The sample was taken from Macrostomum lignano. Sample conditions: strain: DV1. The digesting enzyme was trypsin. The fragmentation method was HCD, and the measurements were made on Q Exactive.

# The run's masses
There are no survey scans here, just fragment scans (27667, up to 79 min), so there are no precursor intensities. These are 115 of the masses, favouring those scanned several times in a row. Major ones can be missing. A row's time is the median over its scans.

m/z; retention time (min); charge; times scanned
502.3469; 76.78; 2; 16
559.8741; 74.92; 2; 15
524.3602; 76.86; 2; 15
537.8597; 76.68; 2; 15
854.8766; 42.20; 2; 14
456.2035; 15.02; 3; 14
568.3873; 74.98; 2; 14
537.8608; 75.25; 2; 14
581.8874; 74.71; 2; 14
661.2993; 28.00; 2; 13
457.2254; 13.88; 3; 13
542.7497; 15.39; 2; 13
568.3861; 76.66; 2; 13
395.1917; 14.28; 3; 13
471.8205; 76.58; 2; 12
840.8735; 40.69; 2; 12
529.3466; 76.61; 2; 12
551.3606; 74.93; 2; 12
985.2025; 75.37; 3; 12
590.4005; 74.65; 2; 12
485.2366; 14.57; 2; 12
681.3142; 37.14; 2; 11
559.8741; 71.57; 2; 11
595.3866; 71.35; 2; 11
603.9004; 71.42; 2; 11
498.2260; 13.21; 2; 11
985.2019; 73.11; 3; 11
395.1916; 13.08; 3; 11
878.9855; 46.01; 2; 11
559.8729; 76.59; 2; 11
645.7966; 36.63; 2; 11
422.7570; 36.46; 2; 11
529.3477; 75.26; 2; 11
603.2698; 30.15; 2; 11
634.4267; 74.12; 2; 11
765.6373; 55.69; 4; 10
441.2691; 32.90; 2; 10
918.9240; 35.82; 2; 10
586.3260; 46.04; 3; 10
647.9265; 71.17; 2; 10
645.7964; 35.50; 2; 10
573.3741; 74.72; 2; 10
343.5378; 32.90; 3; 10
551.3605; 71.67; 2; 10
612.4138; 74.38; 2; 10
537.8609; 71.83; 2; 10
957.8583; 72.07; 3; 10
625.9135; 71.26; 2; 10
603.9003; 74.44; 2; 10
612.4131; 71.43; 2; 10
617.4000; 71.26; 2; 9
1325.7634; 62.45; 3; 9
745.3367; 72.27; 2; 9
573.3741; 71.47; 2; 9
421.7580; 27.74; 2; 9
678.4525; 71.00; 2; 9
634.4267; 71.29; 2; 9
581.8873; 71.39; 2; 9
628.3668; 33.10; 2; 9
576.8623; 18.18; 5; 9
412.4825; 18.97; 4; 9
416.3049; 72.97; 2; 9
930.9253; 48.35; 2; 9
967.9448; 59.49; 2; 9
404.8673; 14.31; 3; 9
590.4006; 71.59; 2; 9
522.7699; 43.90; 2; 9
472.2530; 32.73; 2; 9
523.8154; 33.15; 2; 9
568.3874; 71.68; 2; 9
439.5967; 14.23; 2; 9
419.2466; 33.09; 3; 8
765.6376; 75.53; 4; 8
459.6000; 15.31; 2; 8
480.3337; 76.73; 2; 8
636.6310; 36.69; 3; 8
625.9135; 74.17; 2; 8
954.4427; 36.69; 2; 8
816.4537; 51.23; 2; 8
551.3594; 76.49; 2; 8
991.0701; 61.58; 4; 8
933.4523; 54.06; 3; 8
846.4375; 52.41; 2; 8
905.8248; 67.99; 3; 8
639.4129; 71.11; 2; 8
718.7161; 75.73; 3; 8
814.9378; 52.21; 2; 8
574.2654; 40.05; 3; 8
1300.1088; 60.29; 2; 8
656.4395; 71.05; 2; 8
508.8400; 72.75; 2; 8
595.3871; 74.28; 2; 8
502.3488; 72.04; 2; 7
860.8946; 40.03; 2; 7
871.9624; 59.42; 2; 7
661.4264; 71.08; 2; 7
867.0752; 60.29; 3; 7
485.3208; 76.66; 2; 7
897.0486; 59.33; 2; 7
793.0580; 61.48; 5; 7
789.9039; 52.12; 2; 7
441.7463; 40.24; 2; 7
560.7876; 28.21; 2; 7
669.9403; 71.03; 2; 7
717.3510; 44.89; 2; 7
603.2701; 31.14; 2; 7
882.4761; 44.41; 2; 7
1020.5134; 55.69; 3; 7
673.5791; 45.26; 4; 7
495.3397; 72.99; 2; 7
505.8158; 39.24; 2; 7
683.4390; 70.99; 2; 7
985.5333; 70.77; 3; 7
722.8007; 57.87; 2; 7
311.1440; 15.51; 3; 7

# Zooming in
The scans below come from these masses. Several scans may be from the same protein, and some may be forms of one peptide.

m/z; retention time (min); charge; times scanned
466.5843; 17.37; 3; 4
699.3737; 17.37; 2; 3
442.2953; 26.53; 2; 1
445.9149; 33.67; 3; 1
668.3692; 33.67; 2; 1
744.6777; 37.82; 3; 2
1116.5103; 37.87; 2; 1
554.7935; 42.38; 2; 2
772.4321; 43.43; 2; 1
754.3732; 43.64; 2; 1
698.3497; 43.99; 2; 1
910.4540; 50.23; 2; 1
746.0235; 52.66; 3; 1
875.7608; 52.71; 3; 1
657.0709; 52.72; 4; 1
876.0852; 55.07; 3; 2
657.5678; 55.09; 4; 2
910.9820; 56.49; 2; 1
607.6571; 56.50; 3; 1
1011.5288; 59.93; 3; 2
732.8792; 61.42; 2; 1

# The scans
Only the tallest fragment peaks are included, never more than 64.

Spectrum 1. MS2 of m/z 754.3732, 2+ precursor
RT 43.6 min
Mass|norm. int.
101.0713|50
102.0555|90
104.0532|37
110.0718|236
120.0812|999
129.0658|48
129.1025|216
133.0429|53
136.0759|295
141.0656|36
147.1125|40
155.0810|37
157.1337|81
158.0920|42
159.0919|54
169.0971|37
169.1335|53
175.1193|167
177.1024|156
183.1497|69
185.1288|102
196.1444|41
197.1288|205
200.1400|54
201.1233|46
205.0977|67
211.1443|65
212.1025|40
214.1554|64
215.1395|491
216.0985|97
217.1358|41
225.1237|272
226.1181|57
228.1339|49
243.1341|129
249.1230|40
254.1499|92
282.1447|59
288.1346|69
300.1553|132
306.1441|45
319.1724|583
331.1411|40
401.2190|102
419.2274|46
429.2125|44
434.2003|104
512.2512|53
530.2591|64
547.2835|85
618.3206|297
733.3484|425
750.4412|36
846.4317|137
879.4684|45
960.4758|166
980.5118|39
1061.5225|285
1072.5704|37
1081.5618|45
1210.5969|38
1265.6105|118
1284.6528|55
Best hit: ELGFTNIDAIDGSR (secure, 99%)
Fragment matches: 102.0555 a1, 120.0812 F immonium, 157.1337 AI-CO internal, 158.0920 y1-NH3, 175.1193 y1, 177.1024 GF-CO internal, 185.1288 AI internal, 200.1400 NI-CO internal, 205.0977 GF internal, 215.1395 a2, 216.0985 TN internal, 225.1237 b2-H2O, 228.1339 NI internal, 243.1341 b2, 249.1230 FT internal, 282.1447 b3-H2O, 288.1346 GFT-H2O internal, 300.1553 b3, 306.1441 GFT internal, 319.1724 y3, 419.2274 LGFT internal, 429.2125 b4-H2O, 434.2003 y4, 530.2591 b5-H2O, 547.2835 y5, 618.3206 y6, 733.3484 y7, 846.4317 y8, 960.4758 y9, 1061.5225 y10, 1265.6105 y12

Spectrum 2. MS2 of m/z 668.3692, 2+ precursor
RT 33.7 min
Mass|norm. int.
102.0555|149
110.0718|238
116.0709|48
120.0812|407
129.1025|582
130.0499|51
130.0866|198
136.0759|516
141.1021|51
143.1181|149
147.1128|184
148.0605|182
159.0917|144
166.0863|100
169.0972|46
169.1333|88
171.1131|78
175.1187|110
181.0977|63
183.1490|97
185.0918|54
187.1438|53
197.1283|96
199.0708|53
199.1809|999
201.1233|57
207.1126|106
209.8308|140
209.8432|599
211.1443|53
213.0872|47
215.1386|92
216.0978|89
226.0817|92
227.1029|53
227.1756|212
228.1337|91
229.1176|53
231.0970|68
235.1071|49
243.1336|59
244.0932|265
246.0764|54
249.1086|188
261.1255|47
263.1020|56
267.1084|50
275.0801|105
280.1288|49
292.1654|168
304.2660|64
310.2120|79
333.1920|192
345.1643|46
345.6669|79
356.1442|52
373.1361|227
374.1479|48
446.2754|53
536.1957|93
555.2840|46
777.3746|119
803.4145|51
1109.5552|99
Best hit: IINEEYKIWK (probable, 90%)
Fragment matches: 102.0555 E immonium, 129.1025 y1-H2O, 130.0866 y1-NH3, 136.0759 Y immonium, 147.1128 y1, 159.0917 W immonium, 199.1809 a2, 227.1756 b2, 333.1920 y2, 373.1361 NEE internal, 446.2754 y3, 536.1957 NEEY internal, 555.2840 y8++, 1109.5552 y8

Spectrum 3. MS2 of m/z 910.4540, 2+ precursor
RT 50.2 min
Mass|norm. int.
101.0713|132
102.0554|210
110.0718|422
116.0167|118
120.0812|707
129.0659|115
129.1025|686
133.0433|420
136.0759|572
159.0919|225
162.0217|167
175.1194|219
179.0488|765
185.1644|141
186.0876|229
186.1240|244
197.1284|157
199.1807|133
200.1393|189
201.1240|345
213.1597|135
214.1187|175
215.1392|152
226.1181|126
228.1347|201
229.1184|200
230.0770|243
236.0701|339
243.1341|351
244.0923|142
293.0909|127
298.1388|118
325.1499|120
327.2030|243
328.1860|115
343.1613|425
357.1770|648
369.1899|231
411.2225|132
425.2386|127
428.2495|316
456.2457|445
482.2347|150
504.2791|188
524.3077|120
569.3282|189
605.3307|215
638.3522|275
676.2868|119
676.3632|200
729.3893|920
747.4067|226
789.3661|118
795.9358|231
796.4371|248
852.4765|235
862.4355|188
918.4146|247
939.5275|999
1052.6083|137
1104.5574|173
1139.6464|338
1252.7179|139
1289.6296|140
Best hit: not identified
Some peaks fit a peptide that may have been co-isolated: LENVLISIPLPQGAQTK (2+), giving 243.1341 b2, 357.1770 b3, 456.2457 b4, 504.2791 y5, 569.3282 b5, 729.3893 y7, 939.5275 y9, 1052.6083 y10, 1139.6464 y11, 1252.7179 y12

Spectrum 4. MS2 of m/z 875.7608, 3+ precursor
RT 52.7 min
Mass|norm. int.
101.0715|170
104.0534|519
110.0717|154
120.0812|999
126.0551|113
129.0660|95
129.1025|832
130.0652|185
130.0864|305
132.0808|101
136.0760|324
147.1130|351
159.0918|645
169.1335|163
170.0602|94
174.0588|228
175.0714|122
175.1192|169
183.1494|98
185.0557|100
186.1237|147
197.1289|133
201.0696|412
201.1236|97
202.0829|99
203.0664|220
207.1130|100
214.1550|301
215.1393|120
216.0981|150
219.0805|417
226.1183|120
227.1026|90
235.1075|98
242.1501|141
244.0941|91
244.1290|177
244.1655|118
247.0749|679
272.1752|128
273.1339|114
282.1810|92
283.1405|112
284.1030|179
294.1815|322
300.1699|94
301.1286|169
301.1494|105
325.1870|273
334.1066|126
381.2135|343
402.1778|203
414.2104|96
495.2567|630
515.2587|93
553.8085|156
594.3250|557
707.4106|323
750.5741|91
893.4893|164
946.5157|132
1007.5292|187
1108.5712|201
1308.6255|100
Best hit: MDSDGNGKIDKNELTNWIVNSFK (secure, 99%)
Fragment matches: 104.0534 M immonium, 120.0812 F immonium, 129.1025 y1-H2O, 130.0864 y1-NH3, 147.1130 y1, 159.0918 W immonium, 175.0714 DS-CO internal, 185.0557 DS-H2O internal, 186.1237 GK internal, 197.1289 LT-H2O internal, 202.0829 NS internal, 203.0664 DS internal, 207.1130 SF-CO internal, 215.1393 LT internal, 216.0981 TN internal, 219.0805 a2, 235.1075 SF internal, 244.0941 NE internal, 244.1290 DK internal, 247.0749 b2, 272.1752 WI-CO internal, 273.1339 NW-CO internal, 283.1405 VNS-H2O internal, 294.1815 y2, 300.1699 WI internal, 301.1286 NW internal, 301.1494 VNS internal, 334.1066 b3, 381.2135 y3, 402.1778 TNW internal, 495.2567 y4, 515.2587 LTNW internal, 594.3250 y5, 707.4106 y6, 893.4893 y7, 1007.5292 y8, 1108.5712 y9

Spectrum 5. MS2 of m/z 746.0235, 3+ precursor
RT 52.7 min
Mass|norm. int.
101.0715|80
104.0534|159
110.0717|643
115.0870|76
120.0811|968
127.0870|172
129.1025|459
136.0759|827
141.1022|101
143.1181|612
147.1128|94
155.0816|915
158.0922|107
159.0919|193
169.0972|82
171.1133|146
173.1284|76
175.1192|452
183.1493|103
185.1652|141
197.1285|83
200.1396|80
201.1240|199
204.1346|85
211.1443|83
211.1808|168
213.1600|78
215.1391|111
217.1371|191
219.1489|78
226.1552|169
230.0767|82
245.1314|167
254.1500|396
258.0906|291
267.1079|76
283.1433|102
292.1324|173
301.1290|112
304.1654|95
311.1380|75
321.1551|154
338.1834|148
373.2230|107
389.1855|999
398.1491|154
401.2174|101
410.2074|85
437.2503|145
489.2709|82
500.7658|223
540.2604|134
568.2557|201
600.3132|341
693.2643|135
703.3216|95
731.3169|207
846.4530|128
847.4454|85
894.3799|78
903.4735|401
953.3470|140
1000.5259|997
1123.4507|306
Best hit: GIMEHYYNDLPGVFYVYR (secure, 99%)
Fragment matches: 104.0534 M immonium, 110.0717 H immonium, 120.0811 F immonium, 127.0870 PG-CO internal, 136.0759 Y immonium, 143.1181 a2, 155.0816 PG internal, 158.0922 y1-NH3, 171.1133 b2, 175.1192 y1, 183.1493 LP-CO internal, 211.1443 LP internal, 217.1371 IM-CO internal, 230.0767 ND internal, 245.1314 IM internal, 254.1500 PGV internal, 267.1079 EH internal, 283.1433 FY-CO internal, 301.1290 HY internal, 304.1654 GVF internal, 311.1380 FY internal, 321.1551 y2-NH3, 338.1834 y2, 398.1491 MEH internal, 401.2174 PGVF internal, 410.2074 VFY internal, 437.2503 y3, 500.7658 y8++, 540.2604 a5, 568.2557 b5, 600.3132 y4, 703.3216 a6, 731.3169 b6, 846.4530 y6, 894.3799 b7, 903.4735 y7, 1000.5259 y8, 1123.4507 b9

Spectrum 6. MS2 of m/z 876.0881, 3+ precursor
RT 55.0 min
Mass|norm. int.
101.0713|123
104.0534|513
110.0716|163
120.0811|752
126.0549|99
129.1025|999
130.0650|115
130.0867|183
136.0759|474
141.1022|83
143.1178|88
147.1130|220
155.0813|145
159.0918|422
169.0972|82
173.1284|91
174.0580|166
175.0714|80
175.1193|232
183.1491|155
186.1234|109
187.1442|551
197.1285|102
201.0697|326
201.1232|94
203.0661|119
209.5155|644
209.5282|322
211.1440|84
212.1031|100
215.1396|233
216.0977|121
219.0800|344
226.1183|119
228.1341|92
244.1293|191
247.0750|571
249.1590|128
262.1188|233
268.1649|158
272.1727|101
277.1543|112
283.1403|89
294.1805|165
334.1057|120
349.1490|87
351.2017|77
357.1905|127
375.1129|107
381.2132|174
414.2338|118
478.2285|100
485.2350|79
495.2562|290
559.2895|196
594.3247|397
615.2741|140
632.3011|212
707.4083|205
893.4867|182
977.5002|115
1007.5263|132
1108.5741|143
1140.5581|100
Compared with scan 4, the neutral mass is about 0.98 Da heavier. Shared peaks include scan 4's y2, y3, y4, y5, y6, y7, y8 and y9.
Best hit: MDSDGN(+0.98)GKIDKNELTNWIVNSFK (favoured, 65%); MDSDGNGKIDKN(+0.98)ELTNWIVNSFK (outside chance, 20%)
Fragment matches, taking the likeliest candidate: 104.0534 M immonium, 120.0811 F immonium, 129.1025 y1-H2O, 130.0867 y1-NH3, 147.1130 y1, 159.0918 W immonium, 219.0800 a2, 247.0750 b2, 277.1543 y2-NH3, 294.1805 y2, 334.1057 b3, 349.1490 NSF internal, 375.1129 DSDG internal, 381.2132 y3, 414.2338 N(+0.98)GKI internal, 478.2285 y4-NH3, 495.2562 y4, 594.3247 y5, 707.4083 y6, 893.4867 y7, 1007.5263 y8, 1108.5741 y9

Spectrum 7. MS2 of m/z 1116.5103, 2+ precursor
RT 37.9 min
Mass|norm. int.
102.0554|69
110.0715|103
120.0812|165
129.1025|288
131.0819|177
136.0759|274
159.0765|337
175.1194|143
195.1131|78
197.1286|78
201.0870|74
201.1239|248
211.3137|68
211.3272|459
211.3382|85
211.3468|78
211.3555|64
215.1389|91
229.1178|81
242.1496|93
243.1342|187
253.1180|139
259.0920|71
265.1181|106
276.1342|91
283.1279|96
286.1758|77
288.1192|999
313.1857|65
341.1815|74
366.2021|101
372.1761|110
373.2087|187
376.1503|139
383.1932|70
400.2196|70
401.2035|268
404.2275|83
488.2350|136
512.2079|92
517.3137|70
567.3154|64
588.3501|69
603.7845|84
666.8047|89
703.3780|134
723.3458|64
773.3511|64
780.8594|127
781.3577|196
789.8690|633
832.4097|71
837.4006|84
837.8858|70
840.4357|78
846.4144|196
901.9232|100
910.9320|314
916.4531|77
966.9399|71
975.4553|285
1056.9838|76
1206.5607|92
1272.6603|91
Best hit: KFQLADHNHDGSLDLEEYT (secure, 99%)
Fragment matches: 102.0554 y1-H2O, 110.0715 H immonium, 120.0812 F immonium, 136.0759 Y immonium, 265.1181 y2-H2O, 283.1279 y2, 313.1857 QLA internal, 372.1761 LEE internal, 404.2275 b3, 517.3137 b4, 588.3501 b5, 603.7845 b10++, 666.8047 b12-H2O++, 703.3780 b6, 723.3458 b13-H2O++, 780.8594 b14-H2O++, 781.3577 b14-NH3++, 789.8690 b14++, 837.4006 b15-H2O++, 840.4357 b7, 846.4144 b15++, 901.9232 b16-H2O++, 910.9320 b16++, 966.9399 b17-NH3++, 975.4553 b17++, 1056.9838 b18++, 1206.5607 b10

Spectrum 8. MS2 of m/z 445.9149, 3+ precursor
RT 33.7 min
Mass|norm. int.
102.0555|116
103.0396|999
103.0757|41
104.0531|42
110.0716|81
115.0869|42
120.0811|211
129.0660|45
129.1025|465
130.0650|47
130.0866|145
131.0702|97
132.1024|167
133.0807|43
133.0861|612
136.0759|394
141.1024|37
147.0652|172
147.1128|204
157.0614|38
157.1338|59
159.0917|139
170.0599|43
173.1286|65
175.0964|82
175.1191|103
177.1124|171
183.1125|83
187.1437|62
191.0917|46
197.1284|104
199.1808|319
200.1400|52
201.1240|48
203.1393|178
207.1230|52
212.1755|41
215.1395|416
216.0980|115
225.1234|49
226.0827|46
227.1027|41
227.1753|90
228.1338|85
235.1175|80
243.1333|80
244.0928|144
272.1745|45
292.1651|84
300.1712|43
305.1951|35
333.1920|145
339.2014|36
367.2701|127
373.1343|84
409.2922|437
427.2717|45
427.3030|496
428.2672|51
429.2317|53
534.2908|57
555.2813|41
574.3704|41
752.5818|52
Same neutral mass as scan 2, in a different charge state and at about the same time. Recurring here: that scan's b2, y1, y2 and y8++.
Best hit: IINEEYKIWK (probable, 90%)
Fragment matches: 102.0555 E immonium, 129.1025 y1-H2O, 130.0866 y1-NH3, 136.0759 Y immonium, 147.1128 y1, 159.0917 W immonium, 199.1808 a2, 227.1753 b2, 333.1920 y2, 428.2672 y3-H2O, 555.2813 y8++, 574.3704 y4

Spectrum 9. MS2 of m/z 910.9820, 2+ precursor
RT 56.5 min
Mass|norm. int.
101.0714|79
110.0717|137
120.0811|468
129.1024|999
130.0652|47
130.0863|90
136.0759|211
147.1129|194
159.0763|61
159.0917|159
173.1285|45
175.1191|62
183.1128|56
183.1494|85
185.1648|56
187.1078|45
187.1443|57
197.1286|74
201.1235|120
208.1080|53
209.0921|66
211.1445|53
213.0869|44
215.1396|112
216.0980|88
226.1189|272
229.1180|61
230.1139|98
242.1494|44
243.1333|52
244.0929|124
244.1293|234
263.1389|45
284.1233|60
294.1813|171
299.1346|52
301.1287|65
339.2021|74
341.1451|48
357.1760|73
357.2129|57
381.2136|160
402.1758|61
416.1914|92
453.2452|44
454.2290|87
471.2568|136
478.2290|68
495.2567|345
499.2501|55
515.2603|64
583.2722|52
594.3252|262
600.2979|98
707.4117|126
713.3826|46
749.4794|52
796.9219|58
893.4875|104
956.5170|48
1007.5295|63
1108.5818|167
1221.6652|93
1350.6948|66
Compared with scan 4, the neutral mass is about 804.31 Da lighter. The peaks in common include scan 4's y2, y3, y4, y5, y6, y7, y8 and y9.
Best hit: IDKNELTNWIVNSFK (secure, 99%)
Fragment matches: 120.0811 F immonium, 129.1024 y1-H2O, 130.0863 y1-NH3, 147.1129 y1, 159.0917 W immonium, 187.1443 LT-CO internal, 197.1286 LT-H2O internal, 201.1235 a2, 215.1396 LT internal, 216.0980 TN internal, 229.1180 b2, 243.1333 EL internal, 244.0929 NE internal, 244.1293 DK internal, 294.1813 y2, 301.1287 NW internal, 339.2021 b3-H2O, 357.1760 NEL internal, 357.2129 b3, 381.2136 y3, 402.1758 TNW internal, 453.2452 b4-H2O, 454.2290 b4-NH3, 471.2568 b4, 478.2290 y4-NH3, 495.2567 y4, 515.2603 LTNW internal, 583.2722 b5-NH3, 594.3252 y5, 600.2979 b5, 707.4117 y6, 713.3826 b6, 796.9219 y13++, 893.4875 y7, 1007.5295 y8, 1108.5818 y9, 1221.6652 y10, 1350.6948 y11

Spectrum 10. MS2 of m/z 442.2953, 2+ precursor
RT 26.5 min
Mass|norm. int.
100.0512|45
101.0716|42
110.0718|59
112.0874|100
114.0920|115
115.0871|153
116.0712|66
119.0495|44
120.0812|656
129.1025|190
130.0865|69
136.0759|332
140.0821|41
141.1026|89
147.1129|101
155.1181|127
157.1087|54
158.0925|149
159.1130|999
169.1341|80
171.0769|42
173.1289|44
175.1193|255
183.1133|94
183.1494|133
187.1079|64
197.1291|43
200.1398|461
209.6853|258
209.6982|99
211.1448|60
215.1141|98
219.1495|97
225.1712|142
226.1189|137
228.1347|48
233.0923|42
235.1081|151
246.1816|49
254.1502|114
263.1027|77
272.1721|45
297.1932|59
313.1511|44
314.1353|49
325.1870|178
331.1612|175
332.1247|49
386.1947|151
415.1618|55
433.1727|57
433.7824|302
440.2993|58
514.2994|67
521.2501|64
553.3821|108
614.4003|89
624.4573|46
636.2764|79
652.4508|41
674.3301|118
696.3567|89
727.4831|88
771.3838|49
Best hit: RLAVLVGR (probable, 90%)
Fragment matches: 112.0874 R-NH3 immonium, 157.1087 y1-H2O, 158.0925 y1-NH3, 175.1193 y1, 215.1141 y2-NH3, 433.7824 precursor-NH3++, 440.2993 b4, 553.3821 b5, 614.4003 y6, 624.4573 a6, 652.4508 b6, 727.4831 y7

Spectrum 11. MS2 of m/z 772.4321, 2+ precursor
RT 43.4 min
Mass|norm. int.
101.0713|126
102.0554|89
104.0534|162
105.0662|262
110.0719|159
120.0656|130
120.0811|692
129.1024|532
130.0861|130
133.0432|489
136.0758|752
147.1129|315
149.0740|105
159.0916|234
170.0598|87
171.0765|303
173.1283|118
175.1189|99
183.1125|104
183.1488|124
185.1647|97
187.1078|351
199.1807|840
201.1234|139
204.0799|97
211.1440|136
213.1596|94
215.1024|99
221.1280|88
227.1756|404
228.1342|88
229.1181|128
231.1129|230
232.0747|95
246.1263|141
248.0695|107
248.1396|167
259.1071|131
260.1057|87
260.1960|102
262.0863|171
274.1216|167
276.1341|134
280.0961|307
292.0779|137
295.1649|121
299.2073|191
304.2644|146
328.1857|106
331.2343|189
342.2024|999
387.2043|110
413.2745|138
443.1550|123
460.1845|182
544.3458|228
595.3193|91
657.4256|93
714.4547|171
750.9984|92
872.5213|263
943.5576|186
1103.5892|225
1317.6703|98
Best hit: ILDVC(+57.02)AGTGLGGVALK (secure, 99%)
Fragment matches: 129.1024 y1-H2O, 130.0861 y1-NH3, 133.0432 C(cam) immonium, 147.1129 y1, 199.1807 a2, 227.1756 b2, 228.1342 GLG internal, 260.1960 y2, 328.1857 LDV internal, 331.2343 y3, 342.2024 b3, 413.2745 y4-NH3, 544.3458 y6, 657.4256 y7, 714.4547 y8, 872.5213 y10, 943.5576 y11, 1103.5892 y12

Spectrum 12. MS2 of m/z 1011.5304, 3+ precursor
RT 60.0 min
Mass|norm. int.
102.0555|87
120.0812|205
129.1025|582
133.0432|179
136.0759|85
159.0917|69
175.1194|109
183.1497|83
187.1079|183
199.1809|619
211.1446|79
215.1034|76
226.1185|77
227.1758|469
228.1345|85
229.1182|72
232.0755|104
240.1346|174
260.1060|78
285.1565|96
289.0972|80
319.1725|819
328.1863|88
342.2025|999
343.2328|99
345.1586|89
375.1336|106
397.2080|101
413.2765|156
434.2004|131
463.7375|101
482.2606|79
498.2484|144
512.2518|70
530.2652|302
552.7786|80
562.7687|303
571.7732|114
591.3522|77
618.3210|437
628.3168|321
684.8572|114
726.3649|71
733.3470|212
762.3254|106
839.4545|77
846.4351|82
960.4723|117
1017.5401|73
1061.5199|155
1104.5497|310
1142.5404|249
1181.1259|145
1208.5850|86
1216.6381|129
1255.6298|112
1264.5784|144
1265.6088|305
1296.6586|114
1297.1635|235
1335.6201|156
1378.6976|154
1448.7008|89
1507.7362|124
Relative to scan 1, the neutral mass is about 1524.84 Da heavier. The peaks in common include scan 1's y3, y4, y6, y7, y8, y9, y10 and y12.
Best hit: ILDVC(+57.02)AGTGLGGVALKELGFTNIDAIDGSR (secure, 99%)
Fragment matches: 102.0555 E immonium, 120.0812 F immonium, 133.0432 C(cam) immonium, 175.1194 y1, 187.1079 DV-CO internal, 199.1809 a2, 215.1034 DV internal, 227.1758 b2, 228.1345 NI internal, 229.1182 LD internal, 232.0755 C(+57.02)A internal, 260.1060 VC(+57.02) internal, 285.1565 GLGG internal, 289.0972 C(+57.02)AG internal, 319.1725 y3, 328.1863 LDV internal, 342.2025 b3, 375.1336 DVC(+57.02) internal, 434.2004 y4, 618.3210 y6, 733.3470 y7, 846.4351 y8, 960.4723 y9, 1061.5199 y10, 1181.1259 y24++, 1208.5850 y11, 1216.6381 y25++, 1265.6088 y12, 1296.6586 y26++, 1297.1635 y26++ isotope, 1378.6976 y13, 1507.7362 y14

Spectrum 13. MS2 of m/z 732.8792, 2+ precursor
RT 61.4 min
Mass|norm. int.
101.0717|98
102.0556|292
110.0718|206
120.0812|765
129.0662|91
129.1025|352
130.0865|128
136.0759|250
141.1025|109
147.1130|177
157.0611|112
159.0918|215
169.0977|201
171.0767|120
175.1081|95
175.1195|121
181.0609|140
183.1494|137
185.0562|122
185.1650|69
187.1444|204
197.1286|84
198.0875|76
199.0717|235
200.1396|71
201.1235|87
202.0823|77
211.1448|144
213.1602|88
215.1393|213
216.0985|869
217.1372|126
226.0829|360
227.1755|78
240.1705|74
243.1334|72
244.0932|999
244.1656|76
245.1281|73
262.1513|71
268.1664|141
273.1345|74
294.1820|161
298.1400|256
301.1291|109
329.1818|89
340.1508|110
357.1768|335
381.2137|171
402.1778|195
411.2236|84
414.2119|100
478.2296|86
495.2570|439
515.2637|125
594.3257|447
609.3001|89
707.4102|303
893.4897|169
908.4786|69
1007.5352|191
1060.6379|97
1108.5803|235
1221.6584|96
Relative to scan 9, the neutral mass is about 356.21 Da lighter. The peaks in common include that scan's y3, y4, y5, y6, y7, y8, y9 and y10. Moved by the same mass: that scan's b5 to 244.0932 (b2 here), b6 to 357.1768 (b3 here).
Best hit: NELTNWIVNSFK (secure, 99%)
Fragment matches: 102.0556 E immonium, 120.0812 F immonium, 129.1025 y1-H2O, 130.0865 y1-NH3, 147.1130 y1, 159.0918 W immonium, 185.1650 IV-CO internal, 187.1444 LT-CO internal, 197.1286 LT-H2O internal, 202.0823 NS internal, 213.1602 IV internal, 215.1393 LT internal, 216.0985 a2, 226.0829 b2-H2O, 243.1334 EL internal, 244.0932 b2, 273.1345 NW-CO internal, 294.1820 y2, 301.1291 NW internal, 329.1818 a3, 340.1508 b3-NH3, 357.1768 b3, 381.2137 y3, 402.1778 TNW internal, 414.2119 NWI internal, 478.2296 y4-NH3, 495.2570 y4, 515.2637 LTNW internal, 594.3257 y5, 707.4102 y6, 893.4897 y7, 1007.5352 y8, 1108.5803 y9, 1221.6584 y10

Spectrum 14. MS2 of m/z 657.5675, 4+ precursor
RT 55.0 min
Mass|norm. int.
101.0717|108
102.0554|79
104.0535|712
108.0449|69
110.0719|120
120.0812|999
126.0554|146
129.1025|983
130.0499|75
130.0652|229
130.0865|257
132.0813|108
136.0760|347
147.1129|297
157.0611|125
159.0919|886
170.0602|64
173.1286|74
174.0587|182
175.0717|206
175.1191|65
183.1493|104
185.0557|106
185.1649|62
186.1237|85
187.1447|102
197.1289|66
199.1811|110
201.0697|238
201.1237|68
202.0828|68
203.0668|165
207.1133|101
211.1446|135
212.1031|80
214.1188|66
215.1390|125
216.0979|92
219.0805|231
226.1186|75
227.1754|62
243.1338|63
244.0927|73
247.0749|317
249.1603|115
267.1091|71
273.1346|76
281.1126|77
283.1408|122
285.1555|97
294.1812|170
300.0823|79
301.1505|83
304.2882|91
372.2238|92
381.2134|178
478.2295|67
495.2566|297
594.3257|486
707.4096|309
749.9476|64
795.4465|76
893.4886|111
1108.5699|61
Best hit: MDSDGN(+0.98)GKIDKNELTNWIVNSFK with an M+1 precursor (favoured, 70%); MDSDGNGKIDKN(+0.98)ELTNWIVNSFK with an M+1 precursor (outside chance, 15%)
Fragment matches, taking the likeliest candidate: 102.0554 E immonium, 104.0535 M immonium, 120.0812 F immonium, 129.1025 y1-H2O, 130.0865 y1-NH3, 147.1129 y1, 159.0919 W immonium, 175.0717 DS-CO internal, 185.0557 DS-H2O internal, 186.1237 GK internal, 187.1447 LT-CO internal, 197.1289 LT-H2O internal, 202.0828 NS internal, 203.0668 DS internal, 214.1188 VN internal, 215.1390 LT internal, 216.0979 TN internal, 219.0805 a2, 243.1338 EL internal, 244.0927 NE internal, 247.0749 b2, 294.1812 y2, 301.1505 N(+0.98)GK internal, 381.2134 y3, 478.2295 y4-NH3, 495.2566 y4, 594.3257 y5, 707.4096 y6, 893.4886 y7, 1108.5699 y9

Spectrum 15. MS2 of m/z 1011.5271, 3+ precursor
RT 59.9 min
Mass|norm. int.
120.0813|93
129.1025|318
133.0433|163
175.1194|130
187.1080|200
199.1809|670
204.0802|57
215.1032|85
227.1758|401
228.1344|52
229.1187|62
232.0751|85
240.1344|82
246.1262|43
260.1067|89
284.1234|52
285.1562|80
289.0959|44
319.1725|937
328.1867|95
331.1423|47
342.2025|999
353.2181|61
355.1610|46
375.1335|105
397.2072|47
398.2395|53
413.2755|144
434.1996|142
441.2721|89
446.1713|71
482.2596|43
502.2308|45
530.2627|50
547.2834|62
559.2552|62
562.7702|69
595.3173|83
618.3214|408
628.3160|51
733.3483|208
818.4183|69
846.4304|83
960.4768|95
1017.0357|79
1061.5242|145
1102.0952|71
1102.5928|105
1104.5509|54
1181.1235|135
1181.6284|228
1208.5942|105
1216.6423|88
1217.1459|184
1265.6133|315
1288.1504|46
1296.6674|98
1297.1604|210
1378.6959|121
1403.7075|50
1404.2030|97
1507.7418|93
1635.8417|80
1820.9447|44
The same precursor as scan 12 and at about the same time. The peaks in common include that scan's y10, y11, y12, y13, y14, y24++, y25++ and y26++.
Best hit: ILDVC(+57.02)AGTGLGGVALKELGFTNIDAIDGSR (secure, 99%)
Fragment matches: 120.0813 F immonium, 133.0433 C(cam) immonium, 175.1194 y1, 187.1080 DV-CO internal, 199.1809 a2, 204.0802 C(+57.02)A-CO internal, 215.1032 DV internal, 227.1758 b2, 228.1344 NI internal, 229.1187 LD internal, 232.0751 C(+57.02)A internal, 260.1067 VC(+57.02) internal, 285.1562 GLGG internal, 289.0959 C(+57.02)AG internal, 319.1725 y3, 328.1867 LDV internal, 331.1423 VC(+57.02)A internal, 342.2025 b3, 375.1335 DVC(+57.02) internal, 413.2755 a4, 434.1996 y4, 441.2721 b4, 446.1713 DVC(+57.02)A internal, 530.2627 y5-NH3, 547.2834 y5, 618.3214 y6, 733.3483 y7, 818.4183 y15++, 846.4304 y8, 960.4768 y9, 1017.0357 y20++, 1061.5242 y10, 1102.0952 y22++, 1102.5928 y22++ isotope, 1181.1235 y24++, 1181.6284 y24++ isotope, 1208.5942 y11, 1216.6423 y25++, 1217.1459 y25++ isotope, 1265.6133 y12, 1288.1504 y26-NH3++, 1296.6674 y26++, 1297.1604 y26++ isotope, 1378.6959 y13, 1403.7075 y28++, 1404.2030 y28++ isotope, 1507.7418 y14, 1635.8417 y15

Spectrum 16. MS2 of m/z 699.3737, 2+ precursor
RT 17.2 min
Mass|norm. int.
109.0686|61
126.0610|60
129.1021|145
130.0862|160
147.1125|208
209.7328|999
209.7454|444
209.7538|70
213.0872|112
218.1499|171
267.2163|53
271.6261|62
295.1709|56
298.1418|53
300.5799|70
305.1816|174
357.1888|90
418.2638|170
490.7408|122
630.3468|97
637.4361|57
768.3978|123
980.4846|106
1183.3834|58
Best hit: AERPKGEPDISAK (secure, 99%)
Fragment matches: 129.1021 y1-H2O, 130.0862 y1-NH3, 147.1125 y1, 218.1499 y2, 305.1816 y3, 357.1888 b3, 418.2638 y4, 490.7408 b9++, 630.3468 y6, 768.3978 b7, 980.4846 b9

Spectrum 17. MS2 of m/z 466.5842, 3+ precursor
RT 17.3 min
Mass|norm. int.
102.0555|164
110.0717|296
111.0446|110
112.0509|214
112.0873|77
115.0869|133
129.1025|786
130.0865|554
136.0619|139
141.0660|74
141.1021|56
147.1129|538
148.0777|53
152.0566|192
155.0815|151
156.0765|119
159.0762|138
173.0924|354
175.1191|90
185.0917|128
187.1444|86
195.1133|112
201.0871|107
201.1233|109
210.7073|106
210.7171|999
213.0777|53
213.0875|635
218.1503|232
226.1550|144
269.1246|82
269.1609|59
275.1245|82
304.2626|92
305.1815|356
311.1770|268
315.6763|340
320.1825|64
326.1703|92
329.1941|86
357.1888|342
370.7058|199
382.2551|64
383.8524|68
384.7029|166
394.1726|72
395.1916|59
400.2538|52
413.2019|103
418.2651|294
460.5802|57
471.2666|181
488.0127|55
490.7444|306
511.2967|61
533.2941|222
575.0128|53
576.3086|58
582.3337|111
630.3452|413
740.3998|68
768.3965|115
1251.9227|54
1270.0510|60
Same neutral mass as scan 16, in a different charge state and at about the same time. Shared peaks include that scan's b3, b7, b9++, y1, y2, y3, y4 and y6.
Best hit: AERPKGEPDISAK (secure, 99%)
Fragment matches: 102.0555 E immonium, 112.0873 R-NH3 immonium, 129.1025 y1-H2O, 130.0865 y1-NH3, 141.0660 SA-H2O internal, 147.1129 y1, 159.0762 SA internal, 173.0924 a2, 185.0917 PD-CO internal, 201.0871 b2, 201.1233 y2-NH3, 213.0875 PD internal, 218.1503 y2, 226.1550 PK internal, 305.1815 y3, 311.1770 b6-H2O++, 315.6763 y6++, 320.1825 b6++, 326.1703 PDI internal, 329.1941 a3, 357.1888 b3, 382.2551 RPK internal, 384.7029 b7++, 400.2538 y4-H2O, 413.2019 PDIS internal, 418.2651 y4, 460.5802 precursor-H2O+++, 490.7444 b9++, 511.2967 ERPK internal, 533.2941 y5, 582.3337 b5, 630.3452 y6, 740.3998 a7, 768.3965 b7

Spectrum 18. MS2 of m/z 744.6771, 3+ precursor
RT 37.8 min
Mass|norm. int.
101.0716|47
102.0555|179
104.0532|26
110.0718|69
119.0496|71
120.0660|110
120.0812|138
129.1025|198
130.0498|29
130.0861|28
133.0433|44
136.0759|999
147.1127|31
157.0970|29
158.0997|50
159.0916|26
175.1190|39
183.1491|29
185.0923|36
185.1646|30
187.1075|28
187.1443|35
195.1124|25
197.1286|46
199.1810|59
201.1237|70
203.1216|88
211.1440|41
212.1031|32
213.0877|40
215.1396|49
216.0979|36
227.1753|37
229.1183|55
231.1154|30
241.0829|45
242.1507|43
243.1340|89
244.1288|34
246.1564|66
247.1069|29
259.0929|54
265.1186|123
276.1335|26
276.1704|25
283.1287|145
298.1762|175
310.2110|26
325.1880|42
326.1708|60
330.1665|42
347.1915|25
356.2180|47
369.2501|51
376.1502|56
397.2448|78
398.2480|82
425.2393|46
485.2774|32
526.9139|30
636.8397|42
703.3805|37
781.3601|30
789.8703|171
The same neutral mass as scan 7, at another charge and at about the same time. Recurring here: scan 7's b6, b14++ and y2.
Best hit: KFQLADHNHDGSLDLEEYT (favoured, 75%)
Fragment matches: 101.0716 Q immonium, 102.0555 y1-H2O, 110.0718 H immonium, 120.0660 y1, 120.0812 F immonium, 136.0759 Y immonium, 201.1237 SL internal, 215.1396 LE-CO internal, 229.1183 LD internal, 241.0829 EE-H2O internal, 242.1507 QL internal, 243.1340 LE internal, 259.0929 EE internal, 265.1186 y2-H2O, 276.1335 FQ internal, 276.1704 b2, 283.1287 y2, 703.3805 b6, 781.3601 b14-NH3++, 789.8703 b14++

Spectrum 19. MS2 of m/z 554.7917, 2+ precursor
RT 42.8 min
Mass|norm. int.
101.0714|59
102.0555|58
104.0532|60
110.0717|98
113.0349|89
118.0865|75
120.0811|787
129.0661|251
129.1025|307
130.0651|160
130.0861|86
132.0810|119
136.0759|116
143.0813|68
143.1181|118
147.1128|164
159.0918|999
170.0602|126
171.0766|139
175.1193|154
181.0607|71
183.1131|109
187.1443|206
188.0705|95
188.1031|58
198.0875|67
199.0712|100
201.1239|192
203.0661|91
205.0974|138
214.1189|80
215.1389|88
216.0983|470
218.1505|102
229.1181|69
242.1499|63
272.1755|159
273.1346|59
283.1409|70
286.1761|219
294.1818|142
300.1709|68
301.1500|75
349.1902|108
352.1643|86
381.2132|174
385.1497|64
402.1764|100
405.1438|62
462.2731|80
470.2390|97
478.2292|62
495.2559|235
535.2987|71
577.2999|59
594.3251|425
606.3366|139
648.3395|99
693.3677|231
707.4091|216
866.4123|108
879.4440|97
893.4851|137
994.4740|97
Against scan 13, the neutral mass is about 356.17 Da lighter. Shared peaks include scan 13's y1, y2, y3, y4, y5, y6 and y7.
Best hit: TNWIVNSFK (secure, 99%)
Fragment matches: 120.0811 F immonium, 129.1025 y1-H2O, 130.0861 y1-NH3, 147.1128 y1, 159.0918 W immonium, 188.1031 a2, 198.0875 b2-H2O, 199.0712 b2-NH3, 214.1189 VN internal, 216.0983 b2, 272.1755 WI-CO internal, 283.1409 VNS-H2O internal, 294.1818 y2, 300.1709 WI internal, 301.1500 VNS internal, 381.2132 y3, 385.1497 b3-NH3, 402.1764 b3, 478.2292 y4-NH3, 495.2559 y4, 577.2999 y5-NH3, 594.3251 y5, 707.4091 y6, 893.4851 y7

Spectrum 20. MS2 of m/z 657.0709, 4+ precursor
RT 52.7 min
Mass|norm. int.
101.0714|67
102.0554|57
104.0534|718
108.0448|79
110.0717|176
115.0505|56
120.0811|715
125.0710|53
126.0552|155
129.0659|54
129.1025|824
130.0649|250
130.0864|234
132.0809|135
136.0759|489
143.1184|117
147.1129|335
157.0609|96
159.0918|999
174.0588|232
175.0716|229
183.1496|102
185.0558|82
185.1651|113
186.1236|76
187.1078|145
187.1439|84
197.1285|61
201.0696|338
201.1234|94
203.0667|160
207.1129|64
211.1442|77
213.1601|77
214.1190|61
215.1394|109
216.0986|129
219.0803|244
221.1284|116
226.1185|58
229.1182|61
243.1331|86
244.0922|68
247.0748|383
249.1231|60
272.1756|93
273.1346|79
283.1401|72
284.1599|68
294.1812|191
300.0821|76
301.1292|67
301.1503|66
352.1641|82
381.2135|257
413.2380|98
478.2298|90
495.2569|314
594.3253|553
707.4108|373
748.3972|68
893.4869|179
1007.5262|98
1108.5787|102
The same neutral mass as scan 4, at another charge and at about the same time. Shared peaks include that scan's y2, y3, y4, y5, y6, y7, y8 and y9.
Best hit: MDSDGNGKIDKNELTNWIVNSFK (probable, 90%)
Fragment matches: 102.0554 E immonium, 104.0534 M immonium, 120.0811 F immonium, 129.1025 y1-H2O, 130.0864 y1-NH3, 147.1129 y1, 159.0918 W immonium, 175.0716 DS-CO internal, 185.0558 DS-H2O internal, 185.1651 IV-CO internal, 186.1236 GK internal, 187.1439 LT-CO internal, 197.1285 LT-H2O internal, 201.1234 ID-CO internal, 203.0667 DS internal, 213.1601 IV internal, 214.1190 VN internal, 215.1394 LT internal, 216.0986 TN internal, 219.0803 a2, 229.1182 ID internal, 243.1331 EL internal, 244.0922 NE internal, 247.0748 b2, 273.1346 NW-CO internal, 283.1401 VNS-H2O internal, 294.1812 y2, 301.1292 NW internal, 301.1503 VNS internal, 381.2135 y3, 478.2298 y4-NH3, 495.2569 y4, 594.3253 y5, 707.4108 y6, 893.4869 y7, 1007.5262 y8, 1108.5787 y9

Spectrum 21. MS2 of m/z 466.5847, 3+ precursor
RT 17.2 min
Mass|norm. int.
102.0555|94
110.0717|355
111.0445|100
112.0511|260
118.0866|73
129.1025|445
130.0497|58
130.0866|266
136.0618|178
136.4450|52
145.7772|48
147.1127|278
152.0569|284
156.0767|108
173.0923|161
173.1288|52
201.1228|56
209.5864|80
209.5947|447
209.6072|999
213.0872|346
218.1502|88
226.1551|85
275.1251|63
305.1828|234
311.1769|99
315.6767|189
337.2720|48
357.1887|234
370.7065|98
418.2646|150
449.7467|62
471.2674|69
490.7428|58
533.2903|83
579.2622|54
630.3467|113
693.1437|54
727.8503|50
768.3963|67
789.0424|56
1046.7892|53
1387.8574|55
The same neutral mass as scan 16, in a different charge state and at about the same time. The peaks in common include scan 16's b3, b7, b9++, y1, y2, y3, y4 and y6.
Best hit: AERPKGEPDISAK (secure, 99%)
Fragment matches: 102.0555 E immonium, 129.1025 y1-H2O, 130.0866 y1-NH3, 147.1127 y1, 173.0923 a2, 201.1228 y2-NH3, 218.1502 y2, 305.1828 y3, 311.1769 b6-H2O++, 315.6767 y6++, 357.1887 b3, 418.2646 y4, 490.7428 b9++, 533.2903 y5, 630.3467 y6, 768.3963 b7

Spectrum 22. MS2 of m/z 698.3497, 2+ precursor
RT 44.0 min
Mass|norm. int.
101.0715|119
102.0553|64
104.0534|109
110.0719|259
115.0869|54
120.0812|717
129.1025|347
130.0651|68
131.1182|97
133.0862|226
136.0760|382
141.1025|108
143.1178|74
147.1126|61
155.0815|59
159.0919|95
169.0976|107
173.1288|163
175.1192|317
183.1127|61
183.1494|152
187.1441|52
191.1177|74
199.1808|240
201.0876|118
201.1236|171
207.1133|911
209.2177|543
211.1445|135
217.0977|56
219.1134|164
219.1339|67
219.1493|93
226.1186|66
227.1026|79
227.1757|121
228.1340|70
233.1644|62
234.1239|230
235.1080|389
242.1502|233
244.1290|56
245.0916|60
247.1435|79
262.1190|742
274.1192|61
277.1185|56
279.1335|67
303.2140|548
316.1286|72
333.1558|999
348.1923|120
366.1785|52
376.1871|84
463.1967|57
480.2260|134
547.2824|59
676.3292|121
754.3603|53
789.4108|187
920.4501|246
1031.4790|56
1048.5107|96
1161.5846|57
Best hit: SFLQMLEEDKR (secure, 99%)
Fragment matches: 101.0715 Q immonium, 102.0553 E immonium, 104.0534 M immonium, 120.0812 F immonium, 175.1192 y1, 207.1133 a2, 217.0977 b2-H2O, 235.1080 b2, 303.2140 y2, 348.1923 b3, 547.2824 y4, 676.3292 y5, 789.4108 y6, 920.4501 y7, 1031.4790 y8-NH3, 1048.5107 y8, 1161.5846 y9

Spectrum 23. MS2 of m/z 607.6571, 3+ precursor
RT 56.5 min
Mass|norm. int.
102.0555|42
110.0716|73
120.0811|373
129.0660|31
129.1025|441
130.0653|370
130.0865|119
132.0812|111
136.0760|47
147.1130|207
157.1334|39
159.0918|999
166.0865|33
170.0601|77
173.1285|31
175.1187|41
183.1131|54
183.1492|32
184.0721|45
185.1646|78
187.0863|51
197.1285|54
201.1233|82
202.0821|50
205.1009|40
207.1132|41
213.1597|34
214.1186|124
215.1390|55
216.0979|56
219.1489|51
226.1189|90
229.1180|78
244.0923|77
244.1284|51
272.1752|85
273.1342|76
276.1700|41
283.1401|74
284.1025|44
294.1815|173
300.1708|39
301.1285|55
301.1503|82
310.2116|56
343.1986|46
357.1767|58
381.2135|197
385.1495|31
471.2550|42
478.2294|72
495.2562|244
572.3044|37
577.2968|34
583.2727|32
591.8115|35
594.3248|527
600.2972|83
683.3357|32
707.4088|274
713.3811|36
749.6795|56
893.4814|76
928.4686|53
Same neutral mass as scan 9, at another charge and at about the same time. Shared peaks include that scan's b6, y1, y2, y3, y4, y5, y6 and y7.
Best hit: IDKNELTNWIVNSFK (secure, 99%)
Fragment matches: 102.0555 E immonium, 120.0811 F immonium, 129.1025 y1-H2O, 130.0865 y1-NH3, 147.1130 y1, 159.0918 W immonium, 184.0721 NS-H2O internal, 185.1646 IV-CO internal, 197.1285 LT-H2O internal, 201.1233 a2, 202.0821 NS internal, 213.1597 IV internal, 214.1186 VN internal, 215.1390 LT internal, 216.0979 TN internal, 229.1180 b2, 244.0923 NE internal, 244.1284 DK internal, 272.1752 WI-CO internal, 273.1342 NW-CO internal, 276.1700 y2-H2O, 283.1401 VNS-H2O internal, 294.1815 y2, 300.1708 WI internal, 301.1285 NW internal, 301.1503 VNS internal, 357.1767 NEL internal, 381.2135 y3, 471.2550 b4, 478.2294 y4-NH3, 495.2562 y4, 572.3044 a5, 577.2968 y5-NH3, 583.2727 b5-NH3, 594.3248 y5, 600.2972 b5, 707.4088 y6, 713.3811 b6, 893.4814 y7, 928.4686 b8

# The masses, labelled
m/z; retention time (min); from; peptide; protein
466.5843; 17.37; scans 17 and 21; AERPKGEPDISAK; Reticulocalbin-3 (A0A267GP25)
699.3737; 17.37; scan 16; AERPKGEPDISAK; Reticulocalbin-3 (A0A267GP25)
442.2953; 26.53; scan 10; RLAVLVGR; Reticulocalbin-3 (A0A267GP25)
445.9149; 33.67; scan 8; IINEEYKIWK; WD_REPEATS_REGION domain-containing protein (A0A1I8IRC8)
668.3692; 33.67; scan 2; IINEEYKIWK; WD_REPEATS_REGION domain-containing protein (A0A1I8IRC8)
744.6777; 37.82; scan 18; KFQLADHNHDGSLDLEEYT (uncertain); Reticulocalbin-3 (A0A267GP25), if the peptide is right
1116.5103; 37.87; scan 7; KFQLADHNHDGSLDLEEYT; Reticulocalbin-3 (A0A267GP25)
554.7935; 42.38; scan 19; TNWIVNSFK; Reticulocalbin-3 (A0A267GP25)
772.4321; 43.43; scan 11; ILDVC(+57.02)AGTGLGGVALK; MTS domain-containing protein (A0A1I8IBM4)
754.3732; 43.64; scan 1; ELGFTNIDAIDGSR; MTS domain-containing protein (A0A1I8IBM4)
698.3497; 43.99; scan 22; SFLQMLEEDKR; Reticulocalbin-3 (A0A267GP25)
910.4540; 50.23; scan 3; unknown; -
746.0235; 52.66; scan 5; GIMEHYYNDLPGVFYVYR; MTS domain-containing protein (A0A1I8IBM4)
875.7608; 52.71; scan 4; MDSDGNGKIDKNELTNWIVNSFK; Reticulocalbin-3 (A0A267GP25)
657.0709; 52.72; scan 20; MDSDGNGKIDKNELTNWIVNSFK; Reticulocalbin-3 (A0A267GP25)
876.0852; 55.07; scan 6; MDSDGN(+0.98)GKIDKNELTNWIVNSFK (uncertain); Reticulocalbin-3 (A0A267GP25)
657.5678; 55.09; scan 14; MDSDGN(+0.98)GKIDKNELTNWIVNSFK with an M+1 precursor (uncertain); Reticulocalbin-3 (A0A267GP25)
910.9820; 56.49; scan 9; IDKNELTNWIVNSFK; Reticulocalbin-3 (A0A267GP25)
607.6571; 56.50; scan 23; IDKNELTNWIVNSFK; Reticulocalbin-3 (A0A267GP25)
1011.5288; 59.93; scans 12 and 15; ILDVC(+57.02)AGTGLGGVALKELGFTNIDAIDGSR; MTS domain-containing protein (A0A1I8IBM4)
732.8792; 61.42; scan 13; NELTNWIVNSFK; Reticulocalbin-3 (A0A267GP25)

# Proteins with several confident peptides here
- Scans 1, 5, 11, 12 and 15: 4 peptides of MTS domain-containing protein (A0A1I8IBM4). These scans cover residues 75-104 and 205-222 of its 224 residues.
- Scans 4, 6, 7, 9, 10, 13, 14, 16, 17, 19, 20, 21, 22 and 23: 8 peptides of Reticulocalbin-3 (BOX15_Mlig024316g1, A0A267GP25). These scans cover residues 24-36, 76-106 and 158-187 of its 320 residues. Scan 18 may belong here too.